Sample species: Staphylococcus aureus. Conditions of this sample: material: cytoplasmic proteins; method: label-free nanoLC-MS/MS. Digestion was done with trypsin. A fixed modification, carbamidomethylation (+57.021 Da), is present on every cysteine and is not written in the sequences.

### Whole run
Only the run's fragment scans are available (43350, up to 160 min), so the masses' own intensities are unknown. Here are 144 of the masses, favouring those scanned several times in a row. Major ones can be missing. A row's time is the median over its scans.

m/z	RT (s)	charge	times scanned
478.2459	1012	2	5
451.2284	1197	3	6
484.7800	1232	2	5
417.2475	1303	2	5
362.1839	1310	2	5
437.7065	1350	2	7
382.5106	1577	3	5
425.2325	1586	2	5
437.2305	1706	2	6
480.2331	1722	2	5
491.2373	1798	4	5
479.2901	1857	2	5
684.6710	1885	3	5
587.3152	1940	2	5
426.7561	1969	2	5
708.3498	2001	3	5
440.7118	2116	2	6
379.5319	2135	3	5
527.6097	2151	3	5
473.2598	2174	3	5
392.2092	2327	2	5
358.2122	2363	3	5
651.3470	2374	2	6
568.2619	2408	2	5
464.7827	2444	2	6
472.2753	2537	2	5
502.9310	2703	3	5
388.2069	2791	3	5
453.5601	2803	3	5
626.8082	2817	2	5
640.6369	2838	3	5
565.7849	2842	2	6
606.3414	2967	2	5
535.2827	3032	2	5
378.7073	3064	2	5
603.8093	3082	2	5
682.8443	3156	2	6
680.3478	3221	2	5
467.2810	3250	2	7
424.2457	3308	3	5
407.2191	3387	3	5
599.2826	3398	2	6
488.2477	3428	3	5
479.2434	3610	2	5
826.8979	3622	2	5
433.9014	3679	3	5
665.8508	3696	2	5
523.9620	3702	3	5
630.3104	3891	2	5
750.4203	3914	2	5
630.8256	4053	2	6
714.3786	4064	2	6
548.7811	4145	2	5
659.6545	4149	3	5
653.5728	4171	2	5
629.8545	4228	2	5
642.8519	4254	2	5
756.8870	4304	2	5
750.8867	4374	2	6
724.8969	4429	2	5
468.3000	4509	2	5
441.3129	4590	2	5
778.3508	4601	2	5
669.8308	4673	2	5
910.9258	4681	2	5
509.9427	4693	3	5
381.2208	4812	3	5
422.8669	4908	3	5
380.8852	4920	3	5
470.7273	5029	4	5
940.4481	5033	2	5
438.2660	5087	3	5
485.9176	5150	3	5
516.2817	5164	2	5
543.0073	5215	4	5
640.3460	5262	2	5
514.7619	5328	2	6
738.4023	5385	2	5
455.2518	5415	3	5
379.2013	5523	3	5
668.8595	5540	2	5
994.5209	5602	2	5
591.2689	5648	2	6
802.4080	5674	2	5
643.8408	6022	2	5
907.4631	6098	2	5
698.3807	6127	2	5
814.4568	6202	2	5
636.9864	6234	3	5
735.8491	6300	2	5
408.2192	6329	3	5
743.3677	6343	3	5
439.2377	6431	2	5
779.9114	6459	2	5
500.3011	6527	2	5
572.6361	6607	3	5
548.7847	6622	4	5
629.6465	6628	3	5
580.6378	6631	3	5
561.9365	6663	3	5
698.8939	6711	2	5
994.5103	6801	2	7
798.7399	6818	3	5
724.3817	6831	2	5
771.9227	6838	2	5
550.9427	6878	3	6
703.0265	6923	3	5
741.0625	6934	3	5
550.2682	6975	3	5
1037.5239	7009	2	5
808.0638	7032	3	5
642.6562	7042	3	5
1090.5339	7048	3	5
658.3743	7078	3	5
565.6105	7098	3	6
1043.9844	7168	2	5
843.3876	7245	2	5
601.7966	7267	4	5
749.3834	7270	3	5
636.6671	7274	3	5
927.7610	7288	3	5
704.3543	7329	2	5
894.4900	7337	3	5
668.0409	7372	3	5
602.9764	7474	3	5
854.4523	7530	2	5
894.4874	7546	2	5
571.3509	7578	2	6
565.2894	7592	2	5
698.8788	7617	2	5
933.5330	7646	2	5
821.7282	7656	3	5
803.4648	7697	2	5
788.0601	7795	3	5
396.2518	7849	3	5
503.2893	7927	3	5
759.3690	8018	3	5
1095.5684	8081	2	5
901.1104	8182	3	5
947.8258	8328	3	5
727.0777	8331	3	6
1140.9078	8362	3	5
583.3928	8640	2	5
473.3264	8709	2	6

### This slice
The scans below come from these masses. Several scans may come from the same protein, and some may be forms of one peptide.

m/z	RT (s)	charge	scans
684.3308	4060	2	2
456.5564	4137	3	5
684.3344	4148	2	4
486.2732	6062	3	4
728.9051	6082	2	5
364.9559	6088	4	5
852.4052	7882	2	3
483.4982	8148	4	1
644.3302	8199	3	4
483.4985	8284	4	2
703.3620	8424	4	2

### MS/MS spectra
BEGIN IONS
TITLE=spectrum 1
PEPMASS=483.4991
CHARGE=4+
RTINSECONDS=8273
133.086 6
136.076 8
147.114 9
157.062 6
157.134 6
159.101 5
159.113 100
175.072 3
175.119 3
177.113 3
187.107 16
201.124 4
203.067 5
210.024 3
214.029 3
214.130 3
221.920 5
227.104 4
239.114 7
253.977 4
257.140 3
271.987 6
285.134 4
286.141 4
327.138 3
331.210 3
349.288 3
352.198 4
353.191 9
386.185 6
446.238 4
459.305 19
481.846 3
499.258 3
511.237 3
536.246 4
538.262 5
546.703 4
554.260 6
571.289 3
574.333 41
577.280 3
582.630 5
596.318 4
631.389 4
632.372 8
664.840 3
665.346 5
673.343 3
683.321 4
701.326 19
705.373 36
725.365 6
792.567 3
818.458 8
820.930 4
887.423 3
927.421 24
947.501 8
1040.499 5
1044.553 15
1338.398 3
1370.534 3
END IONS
Peak annotations: 147.11 (y1 +K) | 459.31 (y4 +GRV) | 574.33 (y5 +D) | 705.37 (y6 +M) | 353.19 (y6^2+) | 818.46 (y7 +I) | 947.50 (y8 +E) | 1044.55 (y9 +P) | 596.32 (y10^2+ +F) | 664.84 (y11^2+ +H) | 187.11 (b2 +SV) | 887.42 (b8) | 159.11 (a2) | 175.07 (internal SD-CO) | 203.07 (internal SD) | 214.13 (internal GR) | 227.10 (internal PE) | 239.11 (internal TH) | 257.14 (internal HF-CO) | 285.13 (internal HF) | 352.20 (internal LTH) | 386.19 (internal THF)
Proposed sequence: SVSDLTHFPEIMDGRVK - 99%
Protein: Bifunctional purine biosynthesis protein PurH (purH, P67543)

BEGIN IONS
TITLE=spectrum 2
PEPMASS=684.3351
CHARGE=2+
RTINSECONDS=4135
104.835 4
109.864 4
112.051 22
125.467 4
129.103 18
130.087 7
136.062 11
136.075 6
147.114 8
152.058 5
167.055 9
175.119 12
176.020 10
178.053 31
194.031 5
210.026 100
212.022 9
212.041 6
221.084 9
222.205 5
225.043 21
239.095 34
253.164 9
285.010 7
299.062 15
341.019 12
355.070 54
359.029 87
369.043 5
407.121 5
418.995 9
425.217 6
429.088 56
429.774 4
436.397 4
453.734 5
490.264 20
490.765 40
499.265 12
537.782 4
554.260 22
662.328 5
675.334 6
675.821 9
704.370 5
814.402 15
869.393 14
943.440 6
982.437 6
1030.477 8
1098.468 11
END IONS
Peak annotations: 175.12 (y1 +R) | 425.22 (y3 +SY) | 554.26 (y4 +E) | 869.39 (y7 +SLD) | 1098.47 (y9 +ND) | 499.27 (b4) | 814.40 (b7 +SLD) | 943.44 (b8 +E) | 1030.48 (b9 +S) | 253.16 (b2-NH3) | 675.33 (precursor-H2O^2+) | 675.82 (precursor-NH3^2+) | 136.08 (immonium Y)
Proposed sequence: LRNDSLDESYR - 90%
Protein: Bifunctional purine biosynthesis protein PurH (purH, P67543)

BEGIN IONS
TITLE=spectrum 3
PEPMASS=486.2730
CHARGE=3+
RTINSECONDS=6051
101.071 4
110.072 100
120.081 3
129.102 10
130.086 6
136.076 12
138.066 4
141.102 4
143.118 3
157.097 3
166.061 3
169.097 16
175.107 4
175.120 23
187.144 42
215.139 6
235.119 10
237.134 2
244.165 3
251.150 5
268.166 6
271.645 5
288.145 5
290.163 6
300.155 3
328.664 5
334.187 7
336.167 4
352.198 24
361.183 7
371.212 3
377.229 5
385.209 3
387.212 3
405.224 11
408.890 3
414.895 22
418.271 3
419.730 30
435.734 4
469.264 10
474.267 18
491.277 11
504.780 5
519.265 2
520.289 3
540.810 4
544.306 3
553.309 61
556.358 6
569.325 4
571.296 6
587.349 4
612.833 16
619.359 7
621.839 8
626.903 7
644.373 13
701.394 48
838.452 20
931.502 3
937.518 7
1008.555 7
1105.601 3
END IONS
Peak annotations: 175.12 (y1 +R) | 361.18 (y3 +AD) | 474.27 (y4 +L) | 587.35 (y5 +I) | 644.37 (y6 +G) | 701.39 (y7 +G) | 838.45 (y8 +H) | 419.73 (y8^2+) | 937.52 (y9 +V) | 469.26 (y9^2+) | 1008.56 (y10 +A) | 504.78 (y10^2+) | 1105.60 (y11 +P) | 553.31 (y11^2+) | 621.84 (y12^2+ +H) | 414.90 (y12^3+) | 215.14 (b2 +TL) | 352.20 (b3 +H) | 520.29 (b5 +PA) | 619.36 (b6 +V) | 435.73 (b9^2+ +HGG) | 544.31 (y11-H2O^2+) | 612.83 (y12-H2O^2+) | 334.19 (b3-H2O) | 187.14 (a2) | 141.10 (internal PA-CO) | 169.10 (internal PA) | 235.12 (internal HP) | 237.13 (internal VH) | 251.15 (internal LH) | 268.17 (internal PAV) | 300.16 (internal LAD) | 405.22 (internal HPAV) | 519.27 (internal PAVHGG) | 110.07 (immonium H)
Proposed sequence: TLHPAVHGGILADR - 99%
Protein: Bifunctional purine biosynthesis protein PurH (purH, P67543)

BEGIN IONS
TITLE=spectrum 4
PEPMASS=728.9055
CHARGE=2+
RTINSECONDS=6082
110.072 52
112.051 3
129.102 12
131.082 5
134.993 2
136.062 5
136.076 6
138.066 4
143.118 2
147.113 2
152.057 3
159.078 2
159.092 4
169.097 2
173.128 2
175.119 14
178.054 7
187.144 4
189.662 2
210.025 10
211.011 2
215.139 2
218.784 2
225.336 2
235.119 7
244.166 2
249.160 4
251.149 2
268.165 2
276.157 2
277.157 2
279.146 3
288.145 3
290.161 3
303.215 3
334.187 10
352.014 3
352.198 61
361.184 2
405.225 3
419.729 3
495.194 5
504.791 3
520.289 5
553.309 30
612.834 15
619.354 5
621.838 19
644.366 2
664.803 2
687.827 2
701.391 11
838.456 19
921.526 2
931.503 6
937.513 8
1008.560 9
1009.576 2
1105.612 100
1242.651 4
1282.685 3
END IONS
The same neutral mass as scan 3, in a different charge state. The peaks in common include scan 3's y8, y8^2+, y9, y10, y10^2+, y11, y11^2+ and y12^2+.
Peak annotations: 175.12 (y1 +R) | 361.18 (y3 +AD) | 644.37 (y6 +GIL) | 701.39 (y7 +G) | 838.46 (y8 +H) | 419.73 (y8^2+) | 937.51 (y9 +V) | 1008.56 (y10 +A) | 504.79 (y10^2+) | 1105.61 (y11 +P) | 553.31 (y11^2+) | 1242.65 (y12 +H) | 621.84 (y12^2+) | 215.14 (b2 +TL) | 352.20 (b3 +H) | 520.29 (b5 +PA) | 619.35 (b6 +V) | 1282.69 (b13) | 612.83 (y12-H2O^2+) | 334.19 (b3-H2O) | 187.14 (a2) | 169.10 (internal PA) | 235.12 (internal HP) | 251.15 (internal LH) | 268.17 (internal PAV) | 405.23 (internal HPAV) | 110.07 (immonium H)
Proposed sequence: TLHPAVHGGILADR - 99%
Protein: Bifunctional purine biosynthesis protein PurH (purH, P67543)

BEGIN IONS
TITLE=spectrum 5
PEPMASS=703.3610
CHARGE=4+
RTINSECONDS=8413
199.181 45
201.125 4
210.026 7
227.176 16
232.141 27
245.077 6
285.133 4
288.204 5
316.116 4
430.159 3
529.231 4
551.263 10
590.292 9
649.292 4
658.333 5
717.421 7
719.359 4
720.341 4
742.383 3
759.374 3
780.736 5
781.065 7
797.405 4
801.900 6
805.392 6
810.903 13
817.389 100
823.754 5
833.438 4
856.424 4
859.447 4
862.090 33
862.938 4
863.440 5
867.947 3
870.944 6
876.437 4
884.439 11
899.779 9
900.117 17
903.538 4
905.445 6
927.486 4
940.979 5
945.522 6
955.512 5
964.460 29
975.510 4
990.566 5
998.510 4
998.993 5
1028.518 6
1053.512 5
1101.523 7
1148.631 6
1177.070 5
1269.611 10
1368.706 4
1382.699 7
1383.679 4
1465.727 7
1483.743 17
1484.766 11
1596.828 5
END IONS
Peak annotations: 232.14 (y2 +GR) | 720.34 (y6) | 817.39 (y7 +P) | 964.46 (y8 +F) | 1101.52 (y9 +H) | 551.26 (y9^2+) | 658.33 (y11^2+ +LT) | 1028.52 (y18^2+) | 780.74 (y21^3+ +ANV) | 823.75 (y22^3+ +E) | 862.09 (y23^3+ +D) | 899.78 (y24^3+ +L) | 227.18 (b2 +IL) | 199.18 (a2) | 245.08 (internal DE) | 316.12 (internal DEA) | 430.16 (internal DEAN) | 781.07 (y21^3+ isotope) | 900.12 (y24^3+ isotope)
Proposed sequence: ILDEANVPVRSVSDLTHFPEIMDGR - 90%
Protein: Bifunctional purine biosynthesis protein PurH (purH, P67543)

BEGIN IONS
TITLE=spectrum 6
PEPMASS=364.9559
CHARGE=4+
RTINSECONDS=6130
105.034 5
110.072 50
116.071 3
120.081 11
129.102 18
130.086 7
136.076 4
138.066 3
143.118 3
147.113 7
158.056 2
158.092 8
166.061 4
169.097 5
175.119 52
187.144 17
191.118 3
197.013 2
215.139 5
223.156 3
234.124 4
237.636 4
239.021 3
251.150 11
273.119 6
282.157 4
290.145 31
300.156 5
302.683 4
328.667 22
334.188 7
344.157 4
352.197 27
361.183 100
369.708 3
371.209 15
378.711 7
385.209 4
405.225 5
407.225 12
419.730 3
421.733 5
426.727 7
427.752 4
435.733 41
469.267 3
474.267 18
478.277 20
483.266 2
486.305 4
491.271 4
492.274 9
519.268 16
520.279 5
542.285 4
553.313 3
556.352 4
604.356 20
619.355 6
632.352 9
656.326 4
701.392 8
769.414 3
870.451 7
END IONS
The same neutral mass as scan 4, in a different charge state. Shared peaks include scan 4's b2, b3, b6, y1, y3, y7, y8^2+ and y11^2+.
Peak annotations: 175.12 (y1 +R) | 290.15 (y2 +D) | 361.18 (y3 +A) | 474.27 (y4 +L) | 237.64 (y4^2+) | 701.39 (y7 +GGI) | 419.73 (y8^2+ +H) | 469.27 (y9^2+ +V) | 553.31 (y11^2+ +PA) | 215.14 (b2 +TL) | 352.20 (b3 +H) | 619.36 (b6 +PAV) | 378.71 (b7^2+ +H) | 407.23 (b8^2+ +G) | 870.45 (b9 +G) | 435.73 (b9^2+) | 492.27 (b10^2+ +I) | 158.09 (y1-NH3) | 273.12 (y2-NH3) | 344.16 (y3-NH3) | 334.19 (b3-H2O) | 369.71 (b7-H2O^2+) | 426.73 (b9-H2O^2+) | 483.27 (b10-H2O^2+) | 187.14 (a2) | 169.10 (internal PA) | 223.16 (internal LH-CO) | 251.15 (internal LH) | 300.16 (internal LAD) | 405.23 (internal HPAV) | 519.27 (internal PAVHGG) | 110.07 (immonium H)
Proposed sequence: TLHPAVHGGILADR - 99%
Protein: Bifunctional purine biosynthesis protein PurH (purH, P67543)

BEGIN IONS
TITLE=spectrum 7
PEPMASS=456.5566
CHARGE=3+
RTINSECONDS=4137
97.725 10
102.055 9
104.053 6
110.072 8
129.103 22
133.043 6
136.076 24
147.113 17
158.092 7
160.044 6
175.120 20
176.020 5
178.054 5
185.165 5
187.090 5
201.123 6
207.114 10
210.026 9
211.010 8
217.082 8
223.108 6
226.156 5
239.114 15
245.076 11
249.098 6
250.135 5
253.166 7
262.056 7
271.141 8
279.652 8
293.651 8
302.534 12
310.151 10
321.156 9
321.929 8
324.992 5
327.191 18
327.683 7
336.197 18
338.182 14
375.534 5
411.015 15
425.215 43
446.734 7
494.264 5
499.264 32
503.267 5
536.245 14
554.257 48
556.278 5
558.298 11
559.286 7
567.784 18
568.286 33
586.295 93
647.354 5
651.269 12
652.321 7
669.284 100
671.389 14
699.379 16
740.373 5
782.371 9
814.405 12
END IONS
Same neutral mass as scan 2, at another charge and at about the same time. The peaks in common include that scan's b4, b7, y1, y3 and y4.
Peak annotations: 175.12 (y1 +R) | 338.18 (y2 +Y) | 425.22 (y3 +S) | 554.26 (y4 +E) | 669.28 (y5 +D) | 782.37 (y6 +L) | 499.26 (b4) | 250.14 (b4^2+) | 586.30 (b5 +S) | 293.65 (b5^2+) | 699.38 (b6 +L) | 814.41 (b7 +D) | 158.09 (y1-NH3) | 321.16 (y2-NH3) | 536.25 (y4-H2O) | 651.27 (y5-H2O) | 253.17 (b2-NH3) | 568.29 (b5-H2O) | 558.30 (a5) | 671.39 (a6) | 201.12 (internal SL) | 217.08 (internal ES) | 245.08 (internal DE) | 102.06 (immonium E) | 136.08 (immonium Y)
Proposed sequence: LRNDSLDESYR - 99%
Protein: Bifunctional purine biosynthesis protein PurH (purH, P67543)

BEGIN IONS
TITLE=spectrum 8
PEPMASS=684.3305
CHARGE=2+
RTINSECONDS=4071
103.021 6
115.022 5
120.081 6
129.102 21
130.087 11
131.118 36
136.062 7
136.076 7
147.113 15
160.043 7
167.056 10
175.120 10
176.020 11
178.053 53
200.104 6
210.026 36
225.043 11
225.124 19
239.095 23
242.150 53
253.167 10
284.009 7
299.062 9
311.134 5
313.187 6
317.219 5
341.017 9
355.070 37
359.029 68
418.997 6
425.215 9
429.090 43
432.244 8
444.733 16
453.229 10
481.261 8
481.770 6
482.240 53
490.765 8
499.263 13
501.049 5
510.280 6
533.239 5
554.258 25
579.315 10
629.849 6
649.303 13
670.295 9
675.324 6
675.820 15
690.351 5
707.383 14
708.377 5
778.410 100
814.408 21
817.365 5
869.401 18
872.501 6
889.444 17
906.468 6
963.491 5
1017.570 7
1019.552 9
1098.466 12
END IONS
The same neutral mass as scan 7, in a different charge state. Recurring here: that scan's b4, b7, y1, y3 and y4.
Peak annotations: 175.12 (y1 +R) | 425.22 (y3 +SY) | 554.26 (y4 +E) | 869.40 (y7 +SLD) | 1098.47 (y9 +ND) | 499.26 (b4) | 814.41 (b7 +SLD) | 253.17 (b2-NH3) | 482.24 (b4-NH3) | 675.32 (precursor-H2O^2+) | 675.82 (precursor-NH3^2+) | 136.08 (immonium Y)
Proposed sequence: LRNDSLDESYR - 99%
Protein: Bifunctional purine biosynthesis protein PurH (purH, P67543)

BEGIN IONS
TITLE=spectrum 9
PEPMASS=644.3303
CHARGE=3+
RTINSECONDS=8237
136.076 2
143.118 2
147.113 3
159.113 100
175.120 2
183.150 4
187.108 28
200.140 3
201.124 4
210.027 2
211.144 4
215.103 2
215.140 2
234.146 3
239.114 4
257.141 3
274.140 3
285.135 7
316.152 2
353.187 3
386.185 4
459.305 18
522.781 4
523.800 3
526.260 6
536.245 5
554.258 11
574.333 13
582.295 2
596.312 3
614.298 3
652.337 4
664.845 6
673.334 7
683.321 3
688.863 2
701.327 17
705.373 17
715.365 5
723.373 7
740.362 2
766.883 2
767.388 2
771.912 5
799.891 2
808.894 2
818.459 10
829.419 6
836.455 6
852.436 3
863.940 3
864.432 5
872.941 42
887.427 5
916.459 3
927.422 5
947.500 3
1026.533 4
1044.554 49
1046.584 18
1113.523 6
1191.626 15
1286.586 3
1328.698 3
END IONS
The same neutral mass as scan 1, at another charge. The peaks in common include that scan's y5, y6, y6^2+, y7, y8, y9, y10^2+ and y11^2+.
Peak annotations: 147.11 (y1 +K) | 459.31 (y4 +GRV) | 574.33 (y5 +D) | 705.37 (y6 +M) | 353.19 (y6^2+) | 818.46 (y7 +I) | 947.50 (y8 +E) | 1044.55 (y9 +P) | 522.78 (y9^2+) | 1191.63 (y10 +F) | 596.31 (y10^2+) | 664.85 (y11^2+ +H) | 715.37 (y12^2+ +T) | 771.91 (y13^2+ +L) | 829.42 (y14^2+ +D) | 872.94 (y15^2+ +S) | 582.30 (y15^3+) | 187.11 (b2 +SV) | 274.14 (b3 +S) | 740.36 (b7) | 887.43 (b8 +F) | 1113.52 (b10 +PE) | 863.94 (y15-H2O^2+) | 864.43 (y15-NH3^2+) | 159.11 (a2) | 215.14 (internal LT) | 239.11 (internal TH) | 257.14 (internal HF-CO) | 285.14 (internal HF) | 316.15 (internal SDL) | 386.19 (internal THF)
Proposed sequence: SVSDLTHFPEIMDGRVK - 99%
Protein: Bifunctional purine biosynthesis protein PurH (purH, P67543)

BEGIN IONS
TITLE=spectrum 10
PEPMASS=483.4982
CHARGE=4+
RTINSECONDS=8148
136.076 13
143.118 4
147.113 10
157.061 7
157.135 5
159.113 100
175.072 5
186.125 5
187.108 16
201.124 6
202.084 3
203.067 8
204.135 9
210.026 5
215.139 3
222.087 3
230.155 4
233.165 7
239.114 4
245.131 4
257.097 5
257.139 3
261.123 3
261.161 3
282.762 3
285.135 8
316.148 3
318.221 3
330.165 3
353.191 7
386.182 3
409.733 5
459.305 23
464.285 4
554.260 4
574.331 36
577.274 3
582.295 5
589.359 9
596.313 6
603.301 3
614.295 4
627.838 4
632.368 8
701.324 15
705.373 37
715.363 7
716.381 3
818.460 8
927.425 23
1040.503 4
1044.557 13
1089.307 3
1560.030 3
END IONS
Same precursor as scan 1, but 2 min earlier. Recurring here: that scan's y1, y4, y5, y6, y6^2+, y7, y9 and y10^2+.
Peak annotations: 147.11 (y1 +K) | 459.31 (y4 +GRV) | 230.16 (y4^2+) | 574.33 (y5 +D) | 705.37 (y6 +M) | 353.19 (y6^2+) | 818.46 (y7 +I) | 409.73 (y7^2+) | 1044.56 (y9 +PE) | 596.31 (y10^2+ +F) | 715.36 (y12^2+ +TH) | 582.30 (y15^3+ +SDL) | 187.11 (b2 +SV) | 603.30 (b6) | 159.11 (a2) | 175.07 (internal SD-CO) | 203.07 (internal SD) | 215.14 (internal LT) | 239.11 (internal TH) | 245.13 (internal FP) | 257.14 (internal HF-CO) | 285.14 (internal HF) | 330.17 (internal DLT) | 386.18 (internal THF)
Proposed sequence: SVSDLTHFPEIMDGRVK - 99%
Protein: Bifunctional purine biosynthesis protein PurH (purH, P67543)

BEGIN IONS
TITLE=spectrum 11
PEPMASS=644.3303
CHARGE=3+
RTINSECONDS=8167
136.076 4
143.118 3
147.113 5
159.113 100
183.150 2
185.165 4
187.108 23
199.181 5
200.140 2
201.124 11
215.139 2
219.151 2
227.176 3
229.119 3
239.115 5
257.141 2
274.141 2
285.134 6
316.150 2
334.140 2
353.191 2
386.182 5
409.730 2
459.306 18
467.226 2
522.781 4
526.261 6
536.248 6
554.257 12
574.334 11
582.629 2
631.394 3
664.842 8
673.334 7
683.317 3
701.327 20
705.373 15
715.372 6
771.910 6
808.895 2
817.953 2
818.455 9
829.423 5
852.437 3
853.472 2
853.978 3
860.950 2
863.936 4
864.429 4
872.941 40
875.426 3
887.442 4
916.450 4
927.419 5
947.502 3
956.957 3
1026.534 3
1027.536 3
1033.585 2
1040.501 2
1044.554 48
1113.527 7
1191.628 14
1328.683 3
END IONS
Same precursor as scan 9. Shared peaks include that scan's y9, y9^2+, y10, y11^2+, y12^2+, y13^2+, y14^2+ and y15^2+.
Peak annotations: 147.11 (y1 +K) | 459.31 (y4 +GRV) | 574.33 (y5 +D) | 705.37 (y6 +M) | 353.19 (y6^2+) | 818.46 (y7 +I) | 409.73 (y7^2+) | 947.50 (y8 +E) | 1044.55 (y9 +P) | 522.78 (y9^2+) | 1191.63 (y10 +F) | 1328.68 (y11 +H) | 664.84 (y11^2+) | 715.37 (y12^2+ +T) | 771.91 (y13^2+ +L) | 829.42 (y14^2+ +D) | 872.94 (y15^2+ +S) | 187.11 (b2 +SV) | 274.14 (b3 +S) | 1113.53 (b10) | 1027.54 (y9-NH3) | 863.94 (y15-H2O^2+) | 864.43 (y15-NH3^2+) | 159.11 (a2) | 201.12 (internal DL-CO) | 215.14 (internal LT) | 229.12 (internal DL) | 239.12 (internal TH) | 257.14 (internal HF-CO) | 285.13 (internal HF) | 316.15 (internal SDL) | 386.18 (internal THF) | 467.23 (internal DLTH)
Proposed sequence: SVSDLTHFPEIMDGRVK - 99%
Protein: Bifunctional purine biosynthesis protein PurH (purH, P67543)

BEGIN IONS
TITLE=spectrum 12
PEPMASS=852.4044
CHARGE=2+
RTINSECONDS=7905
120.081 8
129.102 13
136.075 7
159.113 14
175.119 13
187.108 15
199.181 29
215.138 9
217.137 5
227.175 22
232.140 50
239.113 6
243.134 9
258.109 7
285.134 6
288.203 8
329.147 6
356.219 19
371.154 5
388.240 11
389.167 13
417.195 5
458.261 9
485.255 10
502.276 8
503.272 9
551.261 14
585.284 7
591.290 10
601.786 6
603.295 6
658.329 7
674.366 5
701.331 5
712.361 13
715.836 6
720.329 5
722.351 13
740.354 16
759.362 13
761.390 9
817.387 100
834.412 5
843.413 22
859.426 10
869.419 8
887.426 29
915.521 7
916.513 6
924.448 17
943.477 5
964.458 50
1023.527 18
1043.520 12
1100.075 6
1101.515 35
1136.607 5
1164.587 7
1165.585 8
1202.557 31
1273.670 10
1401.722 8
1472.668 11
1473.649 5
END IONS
Compared with scan 10, the neutral mass is about 227.17 Da lighter. Shared peaks include scan 10's b2 and b6. Shifted by that mass, divided by the ion's charge: scan 10's y4 to 232.14 (y2 here), y7 to 591.29 (y5 here), y9 to 817.39 (y7 here), y12^2+ to 601.79 (y10^2+ here).
Peak annotations: 175.12 (y1 +R) | 232.14 (y2 +G) | 591.29 (y5 +IMD) | 720.33 (y6 +E) | 817.39 (y7 +P) | 964.46 (y8 +F) | 1101.52 (y9 +H) | 551.26 (y9^2+) | 1202.56 (y10 +T) | 601.79 (y10^2+) | 658.33 (y11^2+ +L) | 715.84 (y12^2+ +D) | 759.36 (y13^2+ +S) | 187.11 (b2 +SV) | 389.17 (b4 +SD) | 603.30 (b6 +LT) | 740.35 (b7 +H) | 887.43 (b8 +F) | 1472.67 (b13) | 371.15 (b4-H2O) | 585.28 (b6-H2O) | 722.35 (b7-H2O) | 869.42 (b8-H2O) | 159.11 (a2) | 712.36 (a7) | 859.43 (a8) | 843.41 (precursor-H2O^2+) | 215.14 (internal LT) | 239.11 (internal TH) | 243.13 (internal EI) | 285.13 (internal HF) | 417.20 (internal SDLT) | 120.08 (immonium F)
Proposed sequence: SVSDLTHFPEIMDGR - 99%
Protein: Bifunctional purine biosynthesis protein PurH (purH, P67543)

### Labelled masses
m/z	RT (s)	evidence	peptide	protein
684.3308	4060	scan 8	LRNDSLDESYR	purH
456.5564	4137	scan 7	LRNDSLDESYR	purH
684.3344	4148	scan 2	LRNDSLDESYR	purH
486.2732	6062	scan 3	TLHPAVHGGILADR	purH
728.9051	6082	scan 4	TLHPAVHGGILADR	purH
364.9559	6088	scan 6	TLHPAVHGGILADR	purH
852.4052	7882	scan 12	SVSDLTHFPEIMDGR	purH
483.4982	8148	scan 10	SVSDLTHFPEIMDGRVK	purH
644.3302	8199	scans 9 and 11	SVSDLTHFPEIMDGRVK	purH
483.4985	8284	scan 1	SVSDLTHFPEIMDGRVK	purH
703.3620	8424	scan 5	ILDEANVPVRSVSDLTHFPEIMDGR	purH

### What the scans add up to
- Scans 1, 2, 3, 4, 5, 6, 7, 8, 9, 10, 11 and 12: 5 peptides of Bifunctional purine biosynthesis protein PurH (purH, P67543). These scans cover residues 37-77 and 156-166 of its 492 residues.